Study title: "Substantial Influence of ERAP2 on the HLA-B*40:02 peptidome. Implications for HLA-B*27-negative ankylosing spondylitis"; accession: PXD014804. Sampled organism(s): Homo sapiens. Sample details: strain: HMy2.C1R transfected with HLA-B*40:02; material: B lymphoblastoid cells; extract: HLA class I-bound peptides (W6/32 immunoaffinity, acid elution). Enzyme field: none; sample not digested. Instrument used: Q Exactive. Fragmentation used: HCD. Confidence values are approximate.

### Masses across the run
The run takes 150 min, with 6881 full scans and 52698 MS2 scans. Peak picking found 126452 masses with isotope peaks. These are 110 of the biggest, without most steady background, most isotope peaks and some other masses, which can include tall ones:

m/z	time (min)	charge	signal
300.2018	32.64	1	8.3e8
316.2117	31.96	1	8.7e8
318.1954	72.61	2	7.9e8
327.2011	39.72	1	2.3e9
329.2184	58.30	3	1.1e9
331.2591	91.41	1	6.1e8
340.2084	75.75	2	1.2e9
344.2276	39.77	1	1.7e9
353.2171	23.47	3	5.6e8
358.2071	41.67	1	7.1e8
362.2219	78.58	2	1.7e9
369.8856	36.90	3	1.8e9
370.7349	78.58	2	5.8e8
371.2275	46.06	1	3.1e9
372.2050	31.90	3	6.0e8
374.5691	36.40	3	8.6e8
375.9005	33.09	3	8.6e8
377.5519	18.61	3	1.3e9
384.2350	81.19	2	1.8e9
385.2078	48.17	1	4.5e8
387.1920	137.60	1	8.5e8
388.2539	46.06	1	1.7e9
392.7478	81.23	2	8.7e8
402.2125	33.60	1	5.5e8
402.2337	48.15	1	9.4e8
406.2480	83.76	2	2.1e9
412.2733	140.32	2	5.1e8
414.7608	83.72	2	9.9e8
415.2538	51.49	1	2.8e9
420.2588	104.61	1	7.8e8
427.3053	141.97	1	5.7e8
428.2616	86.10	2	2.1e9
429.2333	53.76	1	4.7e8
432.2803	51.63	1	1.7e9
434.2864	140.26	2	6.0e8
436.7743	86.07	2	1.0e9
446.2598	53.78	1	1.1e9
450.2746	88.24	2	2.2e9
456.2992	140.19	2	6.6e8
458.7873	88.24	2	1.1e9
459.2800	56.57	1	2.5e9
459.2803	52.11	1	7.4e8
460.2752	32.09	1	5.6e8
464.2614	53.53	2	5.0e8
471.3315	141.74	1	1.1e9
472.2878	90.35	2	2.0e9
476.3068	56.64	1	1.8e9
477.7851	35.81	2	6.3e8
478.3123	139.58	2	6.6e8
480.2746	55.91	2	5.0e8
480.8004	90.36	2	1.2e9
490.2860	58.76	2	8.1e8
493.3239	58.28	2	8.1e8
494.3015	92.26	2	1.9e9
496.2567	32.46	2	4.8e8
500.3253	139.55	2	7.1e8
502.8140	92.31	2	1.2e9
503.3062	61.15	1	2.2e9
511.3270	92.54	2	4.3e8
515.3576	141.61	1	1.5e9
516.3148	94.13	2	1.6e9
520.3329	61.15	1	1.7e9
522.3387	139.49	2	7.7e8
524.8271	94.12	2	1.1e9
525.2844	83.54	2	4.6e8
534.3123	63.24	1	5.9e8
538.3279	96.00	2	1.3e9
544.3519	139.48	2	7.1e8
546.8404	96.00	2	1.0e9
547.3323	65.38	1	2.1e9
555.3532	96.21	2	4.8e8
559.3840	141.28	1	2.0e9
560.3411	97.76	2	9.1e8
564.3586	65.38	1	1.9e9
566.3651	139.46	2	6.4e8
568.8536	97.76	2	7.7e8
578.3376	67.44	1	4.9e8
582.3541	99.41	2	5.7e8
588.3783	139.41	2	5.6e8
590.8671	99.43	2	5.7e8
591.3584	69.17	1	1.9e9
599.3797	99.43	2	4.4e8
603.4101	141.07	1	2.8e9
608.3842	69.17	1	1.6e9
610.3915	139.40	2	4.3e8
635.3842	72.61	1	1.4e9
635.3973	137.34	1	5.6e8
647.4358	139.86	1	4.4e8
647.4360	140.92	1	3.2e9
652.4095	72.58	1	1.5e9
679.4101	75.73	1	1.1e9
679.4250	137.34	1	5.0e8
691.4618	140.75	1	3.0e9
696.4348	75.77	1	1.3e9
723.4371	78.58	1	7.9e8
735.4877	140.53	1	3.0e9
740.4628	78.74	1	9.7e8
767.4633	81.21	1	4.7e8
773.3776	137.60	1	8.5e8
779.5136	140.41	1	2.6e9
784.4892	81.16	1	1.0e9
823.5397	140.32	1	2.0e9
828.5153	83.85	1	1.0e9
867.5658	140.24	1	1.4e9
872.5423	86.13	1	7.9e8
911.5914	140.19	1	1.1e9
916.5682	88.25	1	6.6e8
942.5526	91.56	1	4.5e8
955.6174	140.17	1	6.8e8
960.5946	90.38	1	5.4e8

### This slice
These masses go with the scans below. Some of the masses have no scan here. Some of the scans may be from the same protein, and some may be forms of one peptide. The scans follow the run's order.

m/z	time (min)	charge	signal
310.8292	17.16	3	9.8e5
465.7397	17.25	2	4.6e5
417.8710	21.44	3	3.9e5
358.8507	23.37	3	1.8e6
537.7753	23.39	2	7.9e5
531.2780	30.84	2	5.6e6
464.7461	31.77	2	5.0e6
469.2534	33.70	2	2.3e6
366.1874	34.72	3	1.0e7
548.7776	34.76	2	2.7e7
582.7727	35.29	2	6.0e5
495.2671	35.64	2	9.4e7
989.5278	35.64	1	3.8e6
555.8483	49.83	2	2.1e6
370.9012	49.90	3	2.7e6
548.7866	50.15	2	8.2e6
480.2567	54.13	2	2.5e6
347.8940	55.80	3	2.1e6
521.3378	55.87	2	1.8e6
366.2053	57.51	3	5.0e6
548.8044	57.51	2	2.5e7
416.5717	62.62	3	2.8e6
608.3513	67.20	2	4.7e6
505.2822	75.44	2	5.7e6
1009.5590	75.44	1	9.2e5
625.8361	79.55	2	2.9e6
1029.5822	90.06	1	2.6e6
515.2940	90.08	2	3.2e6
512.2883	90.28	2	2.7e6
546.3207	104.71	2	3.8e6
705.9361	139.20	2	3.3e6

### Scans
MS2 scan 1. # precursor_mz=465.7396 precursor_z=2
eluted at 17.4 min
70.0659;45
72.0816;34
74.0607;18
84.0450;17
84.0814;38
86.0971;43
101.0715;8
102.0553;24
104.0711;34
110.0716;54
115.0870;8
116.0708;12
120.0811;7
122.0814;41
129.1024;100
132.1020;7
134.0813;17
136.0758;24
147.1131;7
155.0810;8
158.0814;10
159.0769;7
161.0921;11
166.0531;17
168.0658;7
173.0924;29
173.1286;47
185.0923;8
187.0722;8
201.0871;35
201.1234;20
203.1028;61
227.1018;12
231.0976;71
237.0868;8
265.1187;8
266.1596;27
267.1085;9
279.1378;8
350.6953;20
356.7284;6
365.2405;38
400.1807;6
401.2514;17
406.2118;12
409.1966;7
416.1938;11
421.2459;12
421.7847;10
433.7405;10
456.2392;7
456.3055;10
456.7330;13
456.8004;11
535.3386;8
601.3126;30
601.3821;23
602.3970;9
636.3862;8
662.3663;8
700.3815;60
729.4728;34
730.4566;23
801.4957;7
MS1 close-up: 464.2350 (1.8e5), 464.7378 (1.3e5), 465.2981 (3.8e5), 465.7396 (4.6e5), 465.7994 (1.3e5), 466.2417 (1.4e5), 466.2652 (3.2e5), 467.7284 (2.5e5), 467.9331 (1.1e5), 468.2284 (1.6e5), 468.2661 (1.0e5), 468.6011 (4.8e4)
Assignment: TEVGKHIM(+15.99) [99%]
Source protein: Cytosolic 10-formyltetrahydrofolate dehydrogenase (ALDH1L1, O75891)
Fragment annotation: imm V at 72.0816; a1 at 74.0607; imm E-H2O at 84.0450; imm K-NH3 at 84.0814; imm L/I at 86.0971; imm E at 102.0553; imm H at 110.0716; y1 at 166.0531; a2 at 203.1028; b2 at 231.0976; y2 at 279.1378; y6++ at 350.6953; y7-H2O++ at 406.2118; y3 at 416.1938; precursor-CH4SO++ at 433.7405; precursor-H2O++ at 456.7330; y5 at 601.3126; y6-CH4SO at 636.3862; y6 at 700.3815

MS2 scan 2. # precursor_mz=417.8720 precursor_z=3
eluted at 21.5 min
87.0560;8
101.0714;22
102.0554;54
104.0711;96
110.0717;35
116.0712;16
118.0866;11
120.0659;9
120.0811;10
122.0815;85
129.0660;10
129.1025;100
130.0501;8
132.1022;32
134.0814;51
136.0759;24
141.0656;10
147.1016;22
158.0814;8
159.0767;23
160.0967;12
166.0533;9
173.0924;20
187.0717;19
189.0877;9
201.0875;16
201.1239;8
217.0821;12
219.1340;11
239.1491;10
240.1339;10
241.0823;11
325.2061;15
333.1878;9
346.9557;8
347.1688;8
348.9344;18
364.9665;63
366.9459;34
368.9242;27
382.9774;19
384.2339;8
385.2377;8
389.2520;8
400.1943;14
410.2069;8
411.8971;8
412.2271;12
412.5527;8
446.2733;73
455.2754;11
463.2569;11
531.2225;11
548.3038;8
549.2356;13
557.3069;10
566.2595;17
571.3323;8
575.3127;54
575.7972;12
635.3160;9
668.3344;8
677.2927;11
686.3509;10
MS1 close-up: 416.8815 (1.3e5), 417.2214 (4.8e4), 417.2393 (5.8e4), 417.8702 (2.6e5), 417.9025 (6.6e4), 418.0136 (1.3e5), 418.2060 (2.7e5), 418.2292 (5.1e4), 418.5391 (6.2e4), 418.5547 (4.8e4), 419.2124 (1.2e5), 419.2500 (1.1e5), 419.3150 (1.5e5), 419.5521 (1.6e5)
Assignment: KEM(+15.99)GSQEGTRL [99%]
Source protein: Telomerase-binding protein EST1A (SMG6, Q86US8)
Fragment annotation: imm Q at 101.0714; imm E at 102.0554; y1 at 132.1022; b2-H2O at 240.1339; y3 at 389.2520; y4 at 446.2733; b5-H2O at 531.2225; b5 at 549.2356; y5-H2O at 557.3069; y5 at 575.3127; b6 at 677.2927; y6-NH3 at 686.3509

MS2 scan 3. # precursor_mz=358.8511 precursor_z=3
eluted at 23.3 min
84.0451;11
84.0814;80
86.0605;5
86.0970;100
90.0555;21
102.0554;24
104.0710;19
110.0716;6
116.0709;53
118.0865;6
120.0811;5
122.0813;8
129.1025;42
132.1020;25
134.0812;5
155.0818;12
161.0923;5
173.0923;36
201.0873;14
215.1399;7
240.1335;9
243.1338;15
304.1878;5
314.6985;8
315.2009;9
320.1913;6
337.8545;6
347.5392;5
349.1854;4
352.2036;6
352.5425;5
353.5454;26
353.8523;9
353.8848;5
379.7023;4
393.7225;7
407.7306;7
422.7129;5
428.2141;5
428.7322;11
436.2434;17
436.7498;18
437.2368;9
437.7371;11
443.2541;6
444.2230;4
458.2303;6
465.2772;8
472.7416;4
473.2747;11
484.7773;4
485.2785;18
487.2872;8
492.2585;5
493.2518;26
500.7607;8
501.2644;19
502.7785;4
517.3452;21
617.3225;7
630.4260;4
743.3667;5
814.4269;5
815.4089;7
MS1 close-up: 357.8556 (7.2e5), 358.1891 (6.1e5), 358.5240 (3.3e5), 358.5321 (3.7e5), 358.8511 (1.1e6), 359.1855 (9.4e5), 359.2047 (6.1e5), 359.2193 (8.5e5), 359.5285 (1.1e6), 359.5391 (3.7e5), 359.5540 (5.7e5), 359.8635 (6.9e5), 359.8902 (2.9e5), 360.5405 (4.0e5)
Assignment: AEEKEREAL [85%]; anything else [15%]
Source protein: Unconventional myosin-IXb (MYO9B, Q13459)
Fragment annotation: imm E-H2O at 84.0451; imm K-NH3 at 84.0814; imm L/I at 86.0970; imm E at 102.0554; y1 at 132.1020; a2 at 173.0923; b2 at 201.0873; y7-H2O++ at 428.7322; y7++ at 437.7371; b4 at 458.2303; y8-H2O++ at 493.2518; y5 at 617.3225; b6 at 743.3667

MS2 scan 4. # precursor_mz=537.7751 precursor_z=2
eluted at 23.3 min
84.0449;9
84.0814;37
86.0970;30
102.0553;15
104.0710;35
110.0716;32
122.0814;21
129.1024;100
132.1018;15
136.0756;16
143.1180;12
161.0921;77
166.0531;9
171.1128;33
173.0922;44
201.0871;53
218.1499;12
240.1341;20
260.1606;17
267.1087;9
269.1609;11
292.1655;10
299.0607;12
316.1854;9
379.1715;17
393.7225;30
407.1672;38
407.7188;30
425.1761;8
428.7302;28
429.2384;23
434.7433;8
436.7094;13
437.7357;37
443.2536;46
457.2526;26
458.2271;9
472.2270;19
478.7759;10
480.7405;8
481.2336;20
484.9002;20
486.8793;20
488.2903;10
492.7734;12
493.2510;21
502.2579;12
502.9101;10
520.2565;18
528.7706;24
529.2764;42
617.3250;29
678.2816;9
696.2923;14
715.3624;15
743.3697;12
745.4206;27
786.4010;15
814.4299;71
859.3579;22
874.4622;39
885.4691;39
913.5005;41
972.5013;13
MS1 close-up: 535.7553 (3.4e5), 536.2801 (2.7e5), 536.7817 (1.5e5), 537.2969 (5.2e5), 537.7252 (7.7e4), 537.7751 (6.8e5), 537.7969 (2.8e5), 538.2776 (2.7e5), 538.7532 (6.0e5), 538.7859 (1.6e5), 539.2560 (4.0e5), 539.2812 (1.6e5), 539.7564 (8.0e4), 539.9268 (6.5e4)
The same neutral mass as scan 3, at another charge and at about the same time. Shared peaks include that scan's b2, b4, b6, y1, y5 and y7++.
Assignment: AEEKEREAL [99%]
Source protein: Unconventional myosin-IXb (MYO9B, Q13459)
Fragment annotation: imm E-H2O at 84.0449; imm K-NH3 at 84.0814; imm L/I at 86.0970; imm E at 102.0553; y1 at 132.1018; a2 at 173.0922; b2 at 201.0871; y7-H2O++ at 428.7302; b7++ at 436.7094; y7++ at 437.7357; b4 at 458.2271; b8++ at 472.2270; y8-H2O++ at 493.2510; y8++ at 502.2579; precursor-H2O++ at 528.7706; y5 at 617.3250; b6 at 743.3697; y6 at 745.4206; y7 at 874.4622
Another precursor seems to contribute: KEKEEAVVAA (2+), giving y2 at 161.0921; y3 at 260.1606; b6 at 715.3624; b7 at 814.4299; b8 at 913.5005

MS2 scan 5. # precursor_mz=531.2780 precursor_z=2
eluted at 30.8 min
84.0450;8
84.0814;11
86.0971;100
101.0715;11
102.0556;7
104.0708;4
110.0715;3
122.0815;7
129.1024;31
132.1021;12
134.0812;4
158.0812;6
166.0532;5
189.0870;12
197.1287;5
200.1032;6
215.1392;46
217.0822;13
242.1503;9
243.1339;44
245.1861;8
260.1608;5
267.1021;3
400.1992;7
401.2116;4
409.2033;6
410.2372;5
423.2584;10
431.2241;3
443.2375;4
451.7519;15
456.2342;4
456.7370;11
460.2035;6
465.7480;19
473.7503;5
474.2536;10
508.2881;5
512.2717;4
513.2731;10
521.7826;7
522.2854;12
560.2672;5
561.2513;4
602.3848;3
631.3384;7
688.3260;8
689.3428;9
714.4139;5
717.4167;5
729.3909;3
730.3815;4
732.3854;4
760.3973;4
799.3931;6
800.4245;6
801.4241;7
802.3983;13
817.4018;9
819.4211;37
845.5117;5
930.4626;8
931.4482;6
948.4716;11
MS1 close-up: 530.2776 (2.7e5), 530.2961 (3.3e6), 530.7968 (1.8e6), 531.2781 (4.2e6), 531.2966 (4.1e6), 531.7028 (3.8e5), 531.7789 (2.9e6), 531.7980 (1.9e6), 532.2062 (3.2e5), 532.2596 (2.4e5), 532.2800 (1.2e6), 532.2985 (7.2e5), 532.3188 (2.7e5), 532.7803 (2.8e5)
Assignment: IESTKNEQL [99%]
Source protein: Guanylate-binding protein 4 (GBP4, Q96PP9)
Fragment annotation: imm E-H2O at 84.0450; imm K-NH3 at 84.0814; imm L/I at 86.0971; imm Q at 101.0715; imm E at 102.0556; y1 at 132.1021; int ST at 189.0870; a2 at 215.1392; int ES at 217.0822; y2-H2O at 242.1503; b2 at 243.1339; y2 at 260.1608; y7-H2O++ at 401.2116; int STKN at 431.2241; y5 at 631.3384; y6 at 732.3854; y7-H2O at 801.4241; b7 at 802.3983; y7 at 819.4211; b8 at 930.4626; y8-NH3 at 931.4482; y8 at 948.4716

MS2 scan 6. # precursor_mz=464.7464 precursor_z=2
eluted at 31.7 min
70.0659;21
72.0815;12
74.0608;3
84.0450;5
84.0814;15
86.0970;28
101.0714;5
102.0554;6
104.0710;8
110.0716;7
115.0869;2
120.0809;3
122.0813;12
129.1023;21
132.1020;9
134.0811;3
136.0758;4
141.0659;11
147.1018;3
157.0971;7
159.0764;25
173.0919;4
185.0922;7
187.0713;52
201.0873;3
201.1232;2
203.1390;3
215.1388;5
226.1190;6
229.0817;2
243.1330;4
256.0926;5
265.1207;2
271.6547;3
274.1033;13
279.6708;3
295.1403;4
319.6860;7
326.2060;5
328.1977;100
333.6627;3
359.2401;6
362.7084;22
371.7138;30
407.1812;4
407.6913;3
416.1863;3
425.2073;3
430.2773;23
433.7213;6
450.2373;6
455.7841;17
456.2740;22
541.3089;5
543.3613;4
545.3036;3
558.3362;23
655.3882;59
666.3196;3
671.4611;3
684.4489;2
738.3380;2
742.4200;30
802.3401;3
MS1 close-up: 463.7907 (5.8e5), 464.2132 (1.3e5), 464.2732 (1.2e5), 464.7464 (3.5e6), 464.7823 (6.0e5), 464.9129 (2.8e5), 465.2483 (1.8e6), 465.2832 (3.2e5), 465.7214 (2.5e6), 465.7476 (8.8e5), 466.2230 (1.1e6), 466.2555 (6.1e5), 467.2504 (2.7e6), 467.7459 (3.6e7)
Assignment: GESPQARAL [99%]
Source protein: Vinculin (VCL, P18206)
Fragment annotation: imm P at 70.0659; imm E-H2O at 84.0450; imm L/I at 86.0970; imm Q at 101.0714; imm E at 102.0554; y1 at 132.1020; int SP-CO at 157.0971; a2 at 159.0764; int SP at 185.0922; b2 at 187.0713; y2 at 203.1390; int PQ at 226.1190; b3-H2O at 256.0926; b3 at 274.1033; y5++ at 279.6708; y6-NH3++ at 319.6860; y6++ at 328.1977; y3 at 359.2401; y7-H2O++ at 362.7084; y7++ at 371.7138; y4 at 430.2773; y5-NH3 at 541.3089; y5 at 558.3362; y6 at 655.3882; y7 at 742.4200

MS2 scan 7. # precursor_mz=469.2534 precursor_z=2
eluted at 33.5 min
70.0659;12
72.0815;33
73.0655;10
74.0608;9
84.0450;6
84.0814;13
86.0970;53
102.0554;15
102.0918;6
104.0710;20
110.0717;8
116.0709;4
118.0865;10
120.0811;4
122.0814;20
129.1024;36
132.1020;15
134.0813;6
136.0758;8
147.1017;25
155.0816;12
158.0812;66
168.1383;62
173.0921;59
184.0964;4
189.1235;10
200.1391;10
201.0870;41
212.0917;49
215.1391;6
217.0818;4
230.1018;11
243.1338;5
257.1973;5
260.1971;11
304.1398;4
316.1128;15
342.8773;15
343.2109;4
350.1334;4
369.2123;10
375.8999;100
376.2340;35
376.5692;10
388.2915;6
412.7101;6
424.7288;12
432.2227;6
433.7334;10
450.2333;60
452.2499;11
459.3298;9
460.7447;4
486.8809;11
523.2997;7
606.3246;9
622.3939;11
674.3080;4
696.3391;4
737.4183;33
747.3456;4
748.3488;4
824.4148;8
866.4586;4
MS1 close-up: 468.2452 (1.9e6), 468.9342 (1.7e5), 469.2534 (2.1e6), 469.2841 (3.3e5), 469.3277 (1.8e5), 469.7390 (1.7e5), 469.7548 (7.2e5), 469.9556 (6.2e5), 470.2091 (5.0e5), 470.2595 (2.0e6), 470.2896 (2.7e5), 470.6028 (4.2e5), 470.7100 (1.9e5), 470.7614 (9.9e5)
Assignment: AEDYAKKL [99%]
Source protein: 6-phosphogluconolactonase (PGLS, O95336)
Fragment annotation: imm E-H2O at 84.0450; imm K-NH3 at 84.0814; imm L/I at 86.0970; imm E at 102.0554; y1 at 132.1020; imm Y at 136.0758; a2 at 173.0921; b2 at 201.0870; y2 at 260.1971; b3 at 316.1128; int DYA at 350.1334; y6++ at 369.2123; y3 at 388.2915; y7-H2O++ at 424.7288; y7++ at 433.7334; y4 at 459.3298; precursor-NH3++ at 460.7447; y5 at 622.3939; y6 at 737.4183; y7 at 866.4586

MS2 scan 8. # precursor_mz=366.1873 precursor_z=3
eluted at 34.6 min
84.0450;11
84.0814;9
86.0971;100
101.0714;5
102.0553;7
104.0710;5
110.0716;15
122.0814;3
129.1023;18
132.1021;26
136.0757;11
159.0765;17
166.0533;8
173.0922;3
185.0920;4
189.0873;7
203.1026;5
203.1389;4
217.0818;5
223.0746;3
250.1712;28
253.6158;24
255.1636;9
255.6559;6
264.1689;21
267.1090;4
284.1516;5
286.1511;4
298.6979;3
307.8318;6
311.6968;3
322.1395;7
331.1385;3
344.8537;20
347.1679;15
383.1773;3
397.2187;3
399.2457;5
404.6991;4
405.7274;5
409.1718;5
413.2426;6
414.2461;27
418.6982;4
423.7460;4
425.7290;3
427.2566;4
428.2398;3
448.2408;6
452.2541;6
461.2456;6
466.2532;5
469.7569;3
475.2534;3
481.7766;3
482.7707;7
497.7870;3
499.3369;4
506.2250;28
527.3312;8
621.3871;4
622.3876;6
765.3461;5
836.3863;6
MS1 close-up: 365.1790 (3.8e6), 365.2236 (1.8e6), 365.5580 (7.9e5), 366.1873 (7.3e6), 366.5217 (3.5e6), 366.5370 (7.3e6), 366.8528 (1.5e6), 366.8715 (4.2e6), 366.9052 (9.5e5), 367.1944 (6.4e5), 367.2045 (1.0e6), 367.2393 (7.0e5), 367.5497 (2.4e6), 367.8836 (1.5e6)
Assignment: REKLPSYGM(+15.99) [99%]
Source protein: ATP-dependent DNA/RNA helicase DHX36 (DHX36, Q9H2U1)
Fragment annotation: imm E-H2O at 84.0450; imm K-NH3 at 84.0814; imm L/I at 86.0971; imm E at 102.0553; imm Y at 136.0757; y2-CH4SO at 159.0765; y1 at 166.0533; y2 at 223.0746; b4-H2O++ at 255.1636; b4-NH3++ at 255.6559; b4++ at 264.1689; b2 at 286.1511; y3-CH4SO at 322.1395; precursor-CH4SO+++ at 344.8537; b3-NH3 at 397.2187; y4-CH4SO at 409.1718; b3 at 414.2461; b8++ at 466.2532; a4 at 499.3369; y5-CH4SO at 506.2250; b4 at 527.3312

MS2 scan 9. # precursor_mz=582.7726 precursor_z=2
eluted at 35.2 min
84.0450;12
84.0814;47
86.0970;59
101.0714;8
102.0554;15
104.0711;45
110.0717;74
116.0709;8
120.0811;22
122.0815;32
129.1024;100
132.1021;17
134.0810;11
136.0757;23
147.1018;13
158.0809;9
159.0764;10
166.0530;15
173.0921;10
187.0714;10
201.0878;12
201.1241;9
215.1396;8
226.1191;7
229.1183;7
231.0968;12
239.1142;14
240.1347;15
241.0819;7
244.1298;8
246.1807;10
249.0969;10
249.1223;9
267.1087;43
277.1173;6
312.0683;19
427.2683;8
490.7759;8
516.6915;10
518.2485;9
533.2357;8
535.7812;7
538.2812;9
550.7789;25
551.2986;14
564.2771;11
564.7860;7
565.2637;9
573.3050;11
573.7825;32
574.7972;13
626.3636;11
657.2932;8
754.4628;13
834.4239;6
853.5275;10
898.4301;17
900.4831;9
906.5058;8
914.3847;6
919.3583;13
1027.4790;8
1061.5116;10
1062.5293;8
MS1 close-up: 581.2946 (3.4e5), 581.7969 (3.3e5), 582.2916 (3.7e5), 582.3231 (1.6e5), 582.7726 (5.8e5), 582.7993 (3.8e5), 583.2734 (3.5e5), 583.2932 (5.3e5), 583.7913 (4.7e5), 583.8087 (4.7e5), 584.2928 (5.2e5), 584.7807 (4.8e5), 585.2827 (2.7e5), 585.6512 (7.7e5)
Assignment: HEYLNM(+15.99)DKV [99%]
Source protein: Nucleolar pre-ribosomal-associated protein 1 (URB1, O60287)
Fragment annotation: imm E-H2O at 84.0450; imm K-NH3 at 84.0814; imm L/I at 86.0970; imm E at 102.0554; imm H at 110.0717; imm Y at 136.0757; a2 at 239.1142; y2 at 246.1807; b2-H2O at 249.0969; b2 at 267.1087; b5 at 657.2932; y7 at 898.4301; b7 at 919.3583; y8 at 1027.4790

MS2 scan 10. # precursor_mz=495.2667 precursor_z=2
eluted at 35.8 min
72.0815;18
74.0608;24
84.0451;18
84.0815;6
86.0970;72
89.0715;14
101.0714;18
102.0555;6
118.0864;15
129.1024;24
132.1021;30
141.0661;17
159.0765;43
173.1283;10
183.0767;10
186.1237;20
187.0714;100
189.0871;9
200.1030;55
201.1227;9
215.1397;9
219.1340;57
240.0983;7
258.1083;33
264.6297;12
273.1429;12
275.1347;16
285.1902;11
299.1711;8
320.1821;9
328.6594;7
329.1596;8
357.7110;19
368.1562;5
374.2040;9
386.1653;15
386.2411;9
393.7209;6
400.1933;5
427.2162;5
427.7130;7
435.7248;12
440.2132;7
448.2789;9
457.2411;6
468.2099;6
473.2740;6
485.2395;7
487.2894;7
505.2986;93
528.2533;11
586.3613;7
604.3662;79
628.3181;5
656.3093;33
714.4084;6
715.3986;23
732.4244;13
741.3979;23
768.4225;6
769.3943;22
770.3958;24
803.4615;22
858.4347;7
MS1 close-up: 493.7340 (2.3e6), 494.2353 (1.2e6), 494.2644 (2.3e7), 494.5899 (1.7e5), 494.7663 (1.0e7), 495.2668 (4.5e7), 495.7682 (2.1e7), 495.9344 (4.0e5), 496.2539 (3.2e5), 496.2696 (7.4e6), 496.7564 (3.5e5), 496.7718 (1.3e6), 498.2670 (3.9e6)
Assignment: GEAQVGKTSL [99%]
Source protein: Mitochondrial Rho GTPase 2 (RHOT2, Q8IXI1)
Fragment annotation: imm V at 72.0815; imm T at 74.0608; imm E-H2O at 84.0451; imm K-NH3 at 84.0815; imm L/I at 86.0970; imm Q at 101.0714; imm E at 102.0555; y1 at 132.1021; a2 at 159.0765; int GK at 186.1237; b2 at 187.0714; int TS at 189.0871; int AQ at 200.1030; y2-H2O at 201.1227; y2 at 219.1340; b3-H2O at 240.0983; b3 at 258.1083; int VGK at 285.1902; int AQV at 299.1711; y3 at 320.1821; y7-H2O++ at 357.7110; b4-H2O at 368.1562; int GKTS at 374.2040; b4 at 386.1653; int VGKT at 386.2411; y8-NH3++ at 393.7209; y4 at 448.2789; a5 at 457.2411; b5-NH3 at 468.2099; b5 at 485.2395; y5-H2O at 487.2894; y5 at 505.2986; y6-H2O at 586.3613; y6 at 604.3662; y7-H2O at 714.4084; y7-NH3 at 715.3986; y7 at 732.4244; y8 at 803.4615; b9 at 858.4347

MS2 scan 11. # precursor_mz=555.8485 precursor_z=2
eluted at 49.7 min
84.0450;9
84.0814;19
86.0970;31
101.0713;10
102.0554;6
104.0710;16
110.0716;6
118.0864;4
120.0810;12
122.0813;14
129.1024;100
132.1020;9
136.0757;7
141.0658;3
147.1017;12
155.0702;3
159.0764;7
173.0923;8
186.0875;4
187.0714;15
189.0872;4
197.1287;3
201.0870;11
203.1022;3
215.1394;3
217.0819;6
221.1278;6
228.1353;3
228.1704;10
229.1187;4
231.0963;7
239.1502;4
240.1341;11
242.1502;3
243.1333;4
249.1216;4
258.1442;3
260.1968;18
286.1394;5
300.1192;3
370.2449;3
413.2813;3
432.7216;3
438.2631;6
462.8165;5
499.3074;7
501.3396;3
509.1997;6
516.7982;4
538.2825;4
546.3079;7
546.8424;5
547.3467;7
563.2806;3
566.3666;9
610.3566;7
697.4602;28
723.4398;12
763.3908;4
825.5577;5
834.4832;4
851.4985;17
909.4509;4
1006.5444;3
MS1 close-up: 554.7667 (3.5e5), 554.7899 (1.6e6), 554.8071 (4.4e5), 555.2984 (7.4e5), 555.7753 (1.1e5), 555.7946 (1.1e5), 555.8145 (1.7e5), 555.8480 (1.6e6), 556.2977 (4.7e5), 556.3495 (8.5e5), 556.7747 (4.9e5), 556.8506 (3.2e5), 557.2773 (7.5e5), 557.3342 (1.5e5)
Assignment: GEVKPVLQKL [99%]
Source protein: Serine/threonine-protein phosphatase 2A 65 kDa regulatory subunit A beta isoform (PPP2R1B, P30154)
Fragment annotation: imm E-H2O at 84.0450; imm K-NH3 at 84.0814; imm L/I at 86.0970; imm Q at 101.0713; imm E at 102.0554; y1 at 132.1020; a2 at 159.0764; b2 at 187.0714; a3 at 258.1442; y2 at 260.1968; b3 at 286.1394; y3-H2O at 370.2449; y7++ at 413.2813; y8++ at 462.8165; y4 at 501.3396; precursor-H2O++ at 546.8424; int PVLQK at 566.3666; b6 at 610.3566; y6 at 697.4602; b7 at 723.4398; y7 at 825.5577; b8 at 851.4985

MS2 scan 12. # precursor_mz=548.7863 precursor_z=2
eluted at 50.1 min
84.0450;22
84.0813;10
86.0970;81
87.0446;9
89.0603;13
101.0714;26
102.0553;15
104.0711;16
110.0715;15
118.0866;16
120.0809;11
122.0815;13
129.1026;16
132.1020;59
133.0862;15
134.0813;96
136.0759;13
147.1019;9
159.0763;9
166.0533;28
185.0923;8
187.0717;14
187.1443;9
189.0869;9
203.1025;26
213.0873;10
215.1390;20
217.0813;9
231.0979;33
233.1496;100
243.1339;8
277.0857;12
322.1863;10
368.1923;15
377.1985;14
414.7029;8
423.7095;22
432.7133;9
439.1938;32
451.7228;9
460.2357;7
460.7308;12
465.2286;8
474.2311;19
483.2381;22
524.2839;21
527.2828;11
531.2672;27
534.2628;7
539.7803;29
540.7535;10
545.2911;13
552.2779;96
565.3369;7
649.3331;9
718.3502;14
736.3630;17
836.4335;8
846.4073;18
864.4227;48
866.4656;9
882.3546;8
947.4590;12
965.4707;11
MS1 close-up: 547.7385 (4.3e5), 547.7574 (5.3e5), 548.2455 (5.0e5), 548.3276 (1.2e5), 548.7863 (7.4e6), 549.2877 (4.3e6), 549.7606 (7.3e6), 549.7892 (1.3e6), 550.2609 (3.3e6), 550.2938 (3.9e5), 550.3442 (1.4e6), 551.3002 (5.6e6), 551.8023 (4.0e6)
Assignment: TEAHLPSQTL [99%]
Source protein: WASH complex subunit 4 (WASHC4, Q2M389)
Fragment annotation: imm E-H2O at 84.0450; imm L/I at 86.0970; imm Q at 101.0714; imm E at 102.0553; imm H at 110.0715; y1 at 132.1020; int PS at 185.0923; a2 at 203.1025; b2-H2O at 213.0873; y2-H2O at 215.1390; b2 at 231.0979; y2 at 233.1496; int AHL at 322.1863; b8-H2O++ at 423.7095; b8++ at 432.7133; b4 at 439.1938; b9-H2O++ at 474.2311; b9++ at 483.2381; a5 at 524.2839; y5-H2O at 527.2828; b5-H2O at 534.2628; precursor-H2O++ at 539.7803; y5 at 545.2911; b5 at 552.2779; b6 at 649.3331; b7-H2O at 718.3502; b7 at 736.3630; b8-H2O at 846.4073; b8 at 864.4227; y8 at 866.4656; b9-H2O at 947.4590; b9 at 965.4707

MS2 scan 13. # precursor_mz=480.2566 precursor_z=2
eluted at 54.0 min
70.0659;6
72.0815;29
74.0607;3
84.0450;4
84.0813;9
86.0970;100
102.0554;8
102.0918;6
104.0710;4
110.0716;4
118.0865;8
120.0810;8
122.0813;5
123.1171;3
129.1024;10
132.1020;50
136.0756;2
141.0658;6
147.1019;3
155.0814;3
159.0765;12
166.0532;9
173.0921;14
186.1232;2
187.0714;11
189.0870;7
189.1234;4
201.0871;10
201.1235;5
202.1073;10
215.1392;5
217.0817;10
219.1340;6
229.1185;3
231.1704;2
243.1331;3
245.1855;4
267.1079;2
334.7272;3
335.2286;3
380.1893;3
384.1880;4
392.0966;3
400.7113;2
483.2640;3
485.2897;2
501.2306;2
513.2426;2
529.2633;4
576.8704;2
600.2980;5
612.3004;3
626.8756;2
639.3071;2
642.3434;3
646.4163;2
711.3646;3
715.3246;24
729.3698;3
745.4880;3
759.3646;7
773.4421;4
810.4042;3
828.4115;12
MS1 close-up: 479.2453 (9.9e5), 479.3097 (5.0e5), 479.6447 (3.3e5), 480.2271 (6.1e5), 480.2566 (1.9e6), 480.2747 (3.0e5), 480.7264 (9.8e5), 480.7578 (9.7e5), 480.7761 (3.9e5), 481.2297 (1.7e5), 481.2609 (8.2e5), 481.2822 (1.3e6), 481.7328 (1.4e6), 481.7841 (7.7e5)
Assignment: GEGKEVDIL [50%]; DALSNVDLL [50%]
Different peptides fit this precursor.
Source protein: mRNA-decapping enzyme 1B (DCP1B, Q8IZD4), if the peptide is right
Fragment annotation (best match): imm V at 72.0815; imm E-H2O at 84.0450; imm K-NH3 at 84.0813; imm L/I at 86.0970; imm E at 102.0554; y1 at 132.1020; a2 at 159.0765; int GK at 186.1232; b2 at 187.0714; int EV-CO at 201.1235; int EV at 229.1185; y2 at 245.1855; b5 at 501.2306; b6 at 600.2980; b7 at 715.3246; y7 at 773.4421; b8-H2O at 810.4042; b8 at 828.4115

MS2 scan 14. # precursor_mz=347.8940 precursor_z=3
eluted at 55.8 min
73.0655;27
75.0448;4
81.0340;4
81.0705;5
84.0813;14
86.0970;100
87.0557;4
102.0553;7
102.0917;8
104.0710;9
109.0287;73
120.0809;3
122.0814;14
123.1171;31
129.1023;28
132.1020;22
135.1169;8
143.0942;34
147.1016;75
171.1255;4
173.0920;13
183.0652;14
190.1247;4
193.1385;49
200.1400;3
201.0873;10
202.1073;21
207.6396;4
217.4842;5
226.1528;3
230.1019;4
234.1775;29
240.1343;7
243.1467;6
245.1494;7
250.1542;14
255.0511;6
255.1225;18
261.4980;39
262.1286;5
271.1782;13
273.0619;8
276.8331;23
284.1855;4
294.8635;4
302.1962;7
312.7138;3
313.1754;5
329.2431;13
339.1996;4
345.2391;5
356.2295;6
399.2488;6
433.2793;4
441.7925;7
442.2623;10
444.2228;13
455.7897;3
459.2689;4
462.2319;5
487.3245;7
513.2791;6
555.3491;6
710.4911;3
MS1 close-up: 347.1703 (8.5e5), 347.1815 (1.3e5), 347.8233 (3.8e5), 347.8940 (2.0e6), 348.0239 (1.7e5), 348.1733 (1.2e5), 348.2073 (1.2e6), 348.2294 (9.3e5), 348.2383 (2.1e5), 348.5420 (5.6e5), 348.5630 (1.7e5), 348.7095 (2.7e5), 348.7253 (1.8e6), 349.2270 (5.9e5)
Assignment: AEKIIKNLI [85%]; AEKLLKNLI [15%]
I/L variants: identical fragment masses.
Source protein: Tumor necrosis factor alpha-induced protein 8 (TNFAIP8, O95379) (or a close relative)
Fragment annotation (best match): imm K-NH3 at 84.0813; imm L/I at 86.0970; imm N at 87.0557; imm E at 102.0553; y1 at 132.1020; a2 at 173.0920; b2 at 201.0873; b7++ at 399.2488; b4 at 442.2623; b8++ at 455.7897; y4 at 487.3245; b5 at 555.3491

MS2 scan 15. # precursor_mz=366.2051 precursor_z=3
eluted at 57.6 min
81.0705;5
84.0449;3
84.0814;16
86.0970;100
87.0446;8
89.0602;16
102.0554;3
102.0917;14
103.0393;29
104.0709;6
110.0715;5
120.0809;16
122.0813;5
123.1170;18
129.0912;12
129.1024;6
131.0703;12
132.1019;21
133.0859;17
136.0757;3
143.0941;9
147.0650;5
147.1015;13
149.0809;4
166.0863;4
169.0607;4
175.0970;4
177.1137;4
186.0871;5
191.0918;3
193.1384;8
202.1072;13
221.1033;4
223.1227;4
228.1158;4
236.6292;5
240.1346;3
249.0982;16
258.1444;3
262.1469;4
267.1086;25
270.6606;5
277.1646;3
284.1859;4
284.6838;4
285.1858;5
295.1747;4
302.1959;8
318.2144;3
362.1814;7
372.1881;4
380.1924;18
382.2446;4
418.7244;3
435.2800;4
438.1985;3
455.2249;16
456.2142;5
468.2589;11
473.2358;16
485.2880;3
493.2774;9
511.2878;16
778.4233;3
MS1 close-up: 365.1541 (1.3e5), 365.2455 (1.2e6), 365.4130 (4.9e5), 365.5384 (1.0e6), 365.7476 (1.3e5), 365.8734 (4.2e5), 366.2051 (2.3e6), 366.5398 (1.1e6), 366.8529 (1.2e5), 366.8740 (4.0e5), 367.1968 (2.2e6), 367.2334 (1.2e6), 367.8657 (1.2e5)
Assignment: KENTIEHLL [99%]
Source protein: Serine/threonine-protein phosphatase 2A 65 kDa regulatory subunit A beta isoform (PPP2R1B, P30154)
Fragment annotation: imm E-H2O at 84.0449; imm K-NH3 at 84.0814; imm L/I at 86.0970; imm E at 102.0554; imm H at 110.0715; y1 at 132.1019; b4-H2O++ at 228.1158; b2-H2O at 240.1346; b2 at 258.1444; int IEH-H2O at 362.1814; b3 at 372.1881; int IEH at 380.1924; y3 at 382.2446; b4-H2O at 455.2249; b4-NH3 at 456.2142; b4 at 473.2358; y4-H2O at 493.2774; y4 at 511.2878

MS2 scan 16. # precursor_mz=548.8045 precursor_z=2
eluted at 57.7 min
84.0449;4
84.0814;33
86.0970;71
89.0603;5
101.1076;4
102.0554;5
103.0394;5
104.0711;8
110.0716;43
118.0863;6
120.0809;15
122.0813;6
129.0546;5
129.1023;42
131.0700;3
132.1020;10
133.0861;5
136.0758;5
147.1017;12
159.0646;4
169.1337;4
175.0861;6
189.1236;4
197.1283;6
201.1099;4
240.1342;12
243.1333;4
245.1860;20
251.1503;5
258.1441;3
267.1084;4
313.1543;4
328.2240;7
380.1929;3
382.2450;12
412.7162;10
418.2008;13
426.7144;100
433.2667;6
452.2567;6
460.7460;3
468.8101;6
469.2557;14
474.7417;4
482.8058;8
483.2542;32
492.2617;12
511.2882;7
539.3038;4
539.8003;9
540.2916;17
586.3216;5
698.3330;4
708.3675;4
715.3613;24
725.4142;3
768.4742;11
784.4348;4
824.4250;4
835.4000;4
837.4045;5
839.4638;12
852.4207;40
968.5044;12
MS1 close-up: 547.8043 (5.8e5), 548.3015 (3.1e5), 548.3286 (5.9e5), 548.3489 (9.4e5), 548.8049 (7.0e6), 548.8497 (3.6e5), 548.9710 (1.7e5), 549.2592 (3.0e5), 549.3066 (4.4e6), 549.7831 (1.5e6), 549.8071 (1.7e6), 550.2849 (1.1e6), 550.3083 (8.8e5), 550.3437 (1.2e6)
Same neutral mass as scan 15, in a different charge state and at about the same time. The peaks in common include scan 15's b2, y1, y3 and y4.
Assignment: KENTIEHLL [99%]
Source protein: Serine/threonine-protein phosphatase 2A 65 kDa regulatory subunit A beta isoform (PPP2R1B, P30154)
Fragment annotation: imm E-H2O at 84.0449; imm K-NH3 at 84.0814; imm L/I at 86.0970; a1 at 101.1076; imm E at 102.0554; imm H at 110.0716; y1 at 132.1020; b2-H2O at 240.1342; int IE at 243.1333; y2 at 245.1860; int HL at 251.1503; b2 at 258.1441; int EH at 267.1084; int IEH at 380.1929; y3 at 382.2450; b7-NH3++ at 418.2008; b7++ at 426.7144; b8-NH3++ at 474.7417; b8++ at 483.2542; y4 at 511.2882; precursor-H2O++ at 539.8003; precursor-NH3++ at 540.2916; b5 at 586.3216; b6-NH3 at 698.3330; b6 at 715.3613; y6 at 725.4142; a7 at 824.4250; b7-NH3 at 835.4000; y7 at 839.4638; b7 at 852.4207; y8 at 968.5044

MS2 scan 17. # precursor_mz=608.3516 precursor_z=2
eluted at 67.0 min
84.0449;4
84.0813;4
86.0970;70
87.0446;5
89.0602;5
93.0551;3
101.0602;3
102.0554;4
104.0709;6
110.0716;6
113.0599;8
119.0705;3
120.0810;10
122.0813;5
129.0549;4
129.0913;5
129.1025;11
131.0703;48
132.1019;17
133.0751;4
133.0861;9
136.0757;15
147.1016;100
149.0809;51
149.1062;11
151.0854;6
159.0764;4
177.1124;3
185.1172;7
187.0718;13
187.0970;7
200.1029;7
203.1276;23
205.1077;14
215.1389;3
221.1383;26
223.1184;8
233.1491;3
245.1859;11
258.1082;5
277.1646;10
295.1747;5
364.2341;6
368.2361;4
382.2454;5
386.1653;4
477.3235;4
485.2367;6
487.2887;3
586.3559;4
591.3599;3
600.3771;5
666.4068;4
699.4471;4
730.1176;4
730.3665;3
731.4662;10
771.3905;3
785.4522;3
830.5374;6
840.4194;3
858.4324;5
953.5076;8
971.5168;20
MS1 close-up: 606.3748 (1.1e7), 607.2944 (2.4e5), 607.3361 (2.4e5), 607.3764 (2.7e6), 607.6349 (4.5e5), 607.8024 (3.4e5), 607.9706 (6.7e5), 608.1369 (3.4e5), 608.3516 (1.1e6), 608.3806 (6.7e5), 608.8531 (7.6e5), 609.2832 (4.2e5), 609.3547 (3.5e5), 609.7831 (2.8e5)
Relative to scan 10, the neutral mass is about 226.17 Da heavier. The peaks in common include that scan's b2, b3, b4, b5, b9 and y1. Moved by the same mass: scan 10's y5 to 731.4662 (y7 here), y6 to 830.5374 (y8 here).
Assignment: GEAQVGKTSLIL [99%]
Source protein: Mitochondrial Rho GTPase 2 (RHOT2, Q8IXI1)
Fragment annotation: imm E-H2O at 84.0449; imm K-NH3 at 84.0813; imm L/I at 86.0970; imm E at 102.0554; y1 at 132.1019; a2 at 159.0764; b2 at 187.0718; y2 at 245.1859; b3 at 258.1082; b4 at 386.1653; b5 at 485.2367; y7 at 731.4662; y8 at 830.5374; b9-H2O at 840.4194; b9 at 858.4324; b10-H2O at 953.5076; b10 at 971.5168

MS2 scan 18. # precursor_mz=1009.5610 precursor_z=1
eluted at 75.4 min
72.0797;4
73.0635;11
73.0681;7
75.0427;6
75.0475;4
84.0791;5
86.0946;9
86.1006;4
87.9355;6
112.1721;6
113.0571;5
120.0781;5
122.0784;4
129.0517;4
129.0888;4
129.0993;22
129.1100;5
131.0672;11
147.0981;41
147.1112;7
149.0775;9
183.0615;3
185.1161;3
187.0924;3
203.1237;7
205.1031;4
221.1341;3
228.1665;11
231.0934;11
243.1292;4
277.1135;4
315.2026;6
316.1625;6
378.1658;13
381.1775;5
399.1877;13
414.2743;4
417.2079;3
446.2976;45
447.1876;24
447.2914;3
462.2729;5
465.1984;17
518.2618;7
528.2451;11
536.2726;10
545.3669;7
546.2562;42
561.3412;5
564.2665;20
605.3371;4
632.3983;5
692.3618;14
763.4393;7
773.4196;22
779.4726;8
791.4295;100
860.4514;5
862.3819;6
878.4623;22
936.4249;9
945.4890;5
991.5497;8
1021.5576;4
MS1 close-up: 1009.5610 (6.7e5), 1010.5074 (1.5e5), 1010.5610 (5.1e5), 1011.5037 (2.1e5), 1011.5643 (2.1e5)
Assignment: TEFSVKVSL [99%]
Source protein: Kinesin-like protein KIF11 (KIF11, P52732)
Fragment annotation: imm V at 72.0797; imm L/I at 86.0946; int SVK at 315.2026; b3 at 378.1658; int SVKV at 414.2743; y4 at 446.2976; b4-H2O at 447.1876; int FSVK at 462.2729; b4 at 465.1984; a5 at 536.2726; y5 at 545.3669; b5-H2O at 546.2562; b5 at 564.2665; y6 at 632.3983; b6 at 692.3618; a7 at 763.4393; b7-H2O at 773.4196; y7 at 779.4726; b7 at 791.4295; b8-H2O at 860.4514; b8 at 878.4623; precursor-H2O at 991.5497

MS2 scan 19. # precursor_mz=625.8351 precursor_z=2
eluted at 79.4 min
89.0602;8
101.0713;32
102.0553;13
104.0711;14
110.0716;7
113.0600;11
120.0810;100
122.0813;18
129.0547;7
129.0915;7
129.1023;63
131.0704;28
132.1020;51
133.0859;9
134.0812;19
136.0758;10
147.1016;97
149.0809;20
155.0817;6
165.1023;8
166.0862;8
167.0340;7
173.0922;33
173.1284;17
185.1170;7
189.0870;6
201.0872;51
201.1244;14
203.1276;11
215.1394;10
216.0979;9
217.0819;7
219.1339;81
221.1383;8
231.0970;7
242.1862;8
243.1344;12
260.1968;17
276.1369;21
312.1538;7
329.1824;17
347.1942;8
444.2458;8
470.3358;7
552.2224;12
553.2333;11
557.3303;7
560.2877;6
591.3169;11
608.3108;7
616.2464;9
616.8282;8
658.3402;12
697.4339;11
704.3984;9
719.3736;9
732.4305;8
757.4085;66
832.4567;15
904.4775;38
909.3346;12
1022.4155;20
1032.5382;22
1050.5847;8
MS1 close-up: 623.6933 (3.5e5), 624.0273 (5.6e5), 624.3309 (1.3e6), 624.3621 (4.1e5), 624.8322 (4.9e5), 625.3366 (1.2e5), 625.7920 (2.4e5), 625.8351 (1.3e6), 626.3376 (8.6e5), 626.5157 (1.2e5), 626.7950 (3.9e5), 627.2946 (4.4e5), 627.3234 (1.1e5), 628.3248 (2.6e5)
Assignment: AELKTDVFQSL [99%]
Source protein: Cytoplasmic FMR1-interacting protein 2 (CYFIP2, Q96F07)
Fragment annotation: imm Q at 101.0713; imm E at 102.0553; imm F at 120.0810; y1 at 132.1020; a2 at 173.0922; int TD-CO at 189.0870; b2 at 201.0872; y2-H2O at 201.1244; int EL-CO at 215.1394; int QS at 216.0979; int TD at 217.0819; y2 at 219.1339; int LK at 242.1862; int EL at 243.1344; int FQ at 276.1369; y3-H2O at 329.1824; y3 at 347.1942; int KTDV at 444.2458; b10++ at 560.2877; precursor-H2O++ at 616.8282; b6 at 658.3402; b7 at 757.4085; b8 at 904.4775; b9 at 1032.5382; y9 at 1050.5847

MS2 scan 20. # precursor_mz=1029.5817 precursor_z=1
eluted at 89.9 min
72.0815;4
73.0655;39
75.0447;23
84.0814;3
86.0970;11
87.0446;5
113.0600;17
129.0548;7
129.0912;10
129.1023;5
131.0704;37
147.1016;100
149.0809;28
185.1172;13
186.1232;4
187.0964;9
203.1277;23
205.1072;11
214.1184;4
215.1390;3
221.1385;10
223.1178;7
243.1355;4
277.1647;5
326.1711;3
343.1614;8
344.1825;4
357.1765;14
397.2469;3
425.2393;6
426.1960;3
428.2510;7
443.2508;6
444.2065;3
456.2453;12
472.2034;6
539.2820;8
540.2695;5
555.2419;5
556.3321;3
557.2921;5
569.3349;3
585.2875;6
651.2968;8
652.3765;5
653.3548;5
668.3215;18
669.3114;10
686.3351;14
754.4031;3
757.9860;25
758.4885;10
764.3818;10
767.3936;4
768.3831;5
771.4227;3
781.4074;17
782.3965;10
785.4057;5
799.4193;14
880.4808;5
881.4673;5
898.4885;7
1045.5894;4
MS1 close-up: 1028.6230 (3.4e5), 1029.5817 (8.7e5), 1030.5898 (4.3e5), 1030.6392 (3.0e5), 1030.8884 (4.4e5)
Assignment: IENVETLVL [99%]
Source protein: Kinesin-like protein KIF20A (KIF20A, O95235)
Fragment annotation: imm V at 72.0815; imm L/I at 86.0970; a2 at 215.1390; b2 at 243.1355; int ETL-H2O at 326.1711; int ENV at 343.1614; int ETL at 344.1825; b3 at 357.1765; a4 at 428.2510; int VETL at 443.2508; int NVET at 444.2065; b4 at 456.2453; int ENVE at 472.2034; y5-H2O at 556.3321; a5 at 557.2921; b5 at 585.2875; b6-H2O at 668.3215; b6-NH3 at 669.3114; b6 at 686.3351; a7 at 771.4227; b7-H2O at 781.4074; b7-NH3 at 782.3965; b7 at 799.4193; b8-H2O at 880.4808; b8-NH3 at 881.4673; b8 at 898.4885

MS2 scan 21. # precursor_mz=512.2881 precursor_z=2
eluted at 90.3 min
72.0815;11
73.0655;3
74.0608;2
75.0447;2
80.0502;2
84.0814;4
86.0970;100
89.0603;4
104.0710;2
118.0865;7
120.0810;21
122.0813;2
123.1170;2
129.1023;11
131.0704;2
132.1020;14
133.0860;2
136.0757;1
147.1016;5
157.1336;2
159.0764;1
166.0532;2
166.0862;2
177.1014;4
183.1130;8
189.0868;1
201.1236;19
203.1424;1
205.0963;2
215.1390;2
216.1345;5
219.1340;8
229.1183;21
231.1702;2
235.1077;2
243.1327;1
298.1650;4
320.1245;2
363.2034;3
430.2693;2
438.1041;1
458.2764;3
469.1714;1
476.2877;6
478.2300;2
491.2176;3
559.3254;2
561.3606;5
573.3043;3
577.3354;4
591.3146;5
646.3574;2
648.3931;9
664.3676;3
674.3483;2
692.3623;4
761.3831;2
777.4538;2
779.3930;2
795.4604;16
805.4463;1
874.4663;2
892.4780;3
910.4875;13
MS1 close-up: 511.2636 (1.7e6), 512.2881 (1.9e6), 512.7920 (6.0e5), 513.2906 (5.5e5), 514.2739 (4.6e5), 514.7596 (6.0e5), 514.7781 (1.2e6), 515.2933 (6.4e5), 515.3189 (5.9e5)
Assignment: IDFSKLTSL [95%]
Source protein: Polypyrimidine tract-binding protein 3 (PTBP3, O95758) (or a close relative)
Fragment annotation: imm T at 74.0608; imm K-NH3 at 84.0814; imm L/I at 86.0970; imm F at 120.0810; y1 at 132.1020; int TS at 189.0868; a2 at 201.1236; int LT at 215.1390; int SK at 216.1345; y2 at 219.1340; b2 at 229.1183; int FS at 235.1077; int FSK at 363.2034; int SKLT at 430.2693; int FSKL at 476.2877; int DFSK at 478.2300; y5 at 561.3606; b5-H2O at 573.3043; b5 at 591.3146; y6 at 648.3931; y7-H2O at 777.4538; y7 at 795.4604; b7 at 805.4463; b8-H2O at 874.4663; b8 at 892.4780; y8 at 910.4875

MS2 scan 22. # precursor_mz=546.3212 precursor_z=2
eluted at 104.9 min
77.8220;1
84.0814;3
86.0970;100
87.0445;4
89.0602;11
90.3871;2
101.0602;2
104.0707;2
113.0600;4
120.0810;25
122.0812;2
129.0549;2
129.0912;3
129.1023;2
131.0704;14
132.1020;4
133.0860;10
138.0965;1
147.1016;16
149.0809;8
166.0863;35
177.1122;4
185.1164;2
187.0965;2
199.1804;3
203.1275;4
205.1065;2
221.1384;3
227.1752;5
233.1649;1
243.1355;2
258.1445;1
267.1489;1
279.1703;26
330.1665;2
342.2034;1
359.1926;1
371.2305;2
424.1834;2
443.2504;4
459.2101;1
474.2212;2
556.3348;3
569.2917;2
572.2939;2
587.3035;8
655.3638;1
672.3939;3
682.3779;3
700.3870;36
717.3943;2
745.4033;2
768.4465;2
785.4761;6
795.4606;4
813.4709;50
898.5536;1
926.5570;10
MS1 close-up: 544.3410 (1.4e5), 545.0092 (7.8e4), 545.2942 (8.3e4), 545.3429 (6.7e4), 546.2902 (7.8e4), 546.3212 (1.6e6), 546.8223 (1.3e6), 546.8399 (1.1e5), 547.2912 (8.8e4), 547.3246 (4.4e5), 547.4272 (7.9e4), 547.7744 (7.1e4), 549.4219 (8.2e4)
Assignment: KETDLLILF [99%]
Source protein: Lupus La protein (SSB, P05455)
Fragment annotation: imm K-NH3 at 84.0814; imm L/I at 86.0970; imm F at 120.0810; y1 at 166.0863; int LL-CO at 199.1804; int LL at 227.1752; b2 at 258.1445; y2 at 279.1703; int TDL at 330.1665; int DLL at 342.2034; b3 at 359.1926; int TDLL at 443.2504; int ETDL at 459.2101; b4 at 474.2212; b5-H2O at 569.2917; b5 at 587.3035; a6 at 672.3939; b6-H2O at 682.3779; b6 at 700.3870; a7 at 785.4761; b7-H2O at 795.4606; b7 at 813.4709; b8 at 926.5570

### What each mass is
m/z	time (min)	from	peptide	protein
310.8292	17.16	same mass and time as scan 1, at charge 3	TEVGKHIM(+15.99)	ALDH1L1
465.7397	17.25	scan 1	TEVGKHIM(+15.99)	ALDH1L1
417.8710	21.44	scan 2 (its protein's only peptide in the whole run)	KEM(+15.99)GSQEGTRL	SMG6 (rests on one peptide)
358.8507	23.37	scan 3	AEEKEREAL	MYO9B
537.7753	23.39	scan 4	AEEKEREAL	MYO9B
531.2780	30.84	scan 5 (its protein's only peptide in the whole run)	IESTKNEQL	GBP4 (rests on one peptide)
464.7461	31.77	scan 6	GESPQARAL	VCL
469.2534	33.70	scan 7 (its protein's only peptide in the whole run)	AEDYAKKL	PGLS (rests on one peptide)
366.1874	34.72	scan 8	REKLPSYGM(+15.99)	DHX36
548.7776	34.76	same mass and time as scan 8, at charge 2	REKLPSYGM(+15.99)	DHX36
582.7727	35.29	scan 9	HEYLNM(+15.99)DKV	URB1
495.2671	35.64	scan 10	GEAQVGKTSL	RHOT2
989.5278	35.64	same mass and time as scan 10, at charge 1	GEAQVGKTSL	RHOT2
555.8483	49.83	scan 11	GEVKPVLQKL	PPP2R1B
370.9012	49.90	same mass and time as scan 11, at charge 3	GEVKPVLQKL	PPP2R1B
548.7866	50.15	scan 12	TEAHLPSQTL	WASHC4
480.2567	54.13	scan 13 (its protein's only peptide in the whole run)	GEGKEVDIL (uncertain)	DCP1B, if the peptide is right (rests on one peptide)
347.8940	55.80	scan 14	AEKIIKNLI	TNFAIP8 (or a close relative)
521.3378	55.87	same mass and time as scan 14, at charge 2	AEKIIKNLI	TNFAIP8 (or a close relative)
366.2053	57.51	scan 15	KENTIEHLL	PPP2R1B
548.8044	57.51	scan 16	KENTIEHLL	PPP2R1B
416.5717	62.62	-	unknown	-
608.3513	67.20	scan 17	GEAQVGKTSLIL	RHOT2
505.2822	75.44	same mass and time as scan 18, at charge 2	TEFSVKVSL	KIF11
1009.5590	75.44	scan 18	TEFSVKVSL	KIF11
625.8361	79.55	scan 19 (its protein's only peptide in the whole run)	AELKTDVFQSL	CYFIP2 (rests on one peptide)
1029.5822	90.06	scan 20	IENVETLVL	KIF20A
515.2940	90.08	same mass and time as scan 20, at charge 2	IENVETLVL	KIF20A
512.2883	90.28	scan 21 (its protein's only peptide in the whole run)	IDFSKLTSL	PTBP3 (or a close relative) (rests on one peptide)
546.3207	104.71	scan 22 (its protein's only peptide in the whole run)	KETDLLILF	SSB (rests on one peptide)
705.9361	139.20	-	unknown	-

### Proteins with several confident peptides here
- Scans 10 and 17: 2 peptides of Mitochondrial Rho GTPase 2 (RHOT2, Q8IXI1). These scans cover residues 11-22 of its 618 residues.
- Scans 11, 15 and 16: 2 peptides of Serine/threonine-protein phosphatase 2A 65 kDa regulatory subunit A beta isoform (PPP2R1B, P30154). These scans cover residues 370-378 and 570-579 of its 601 residues.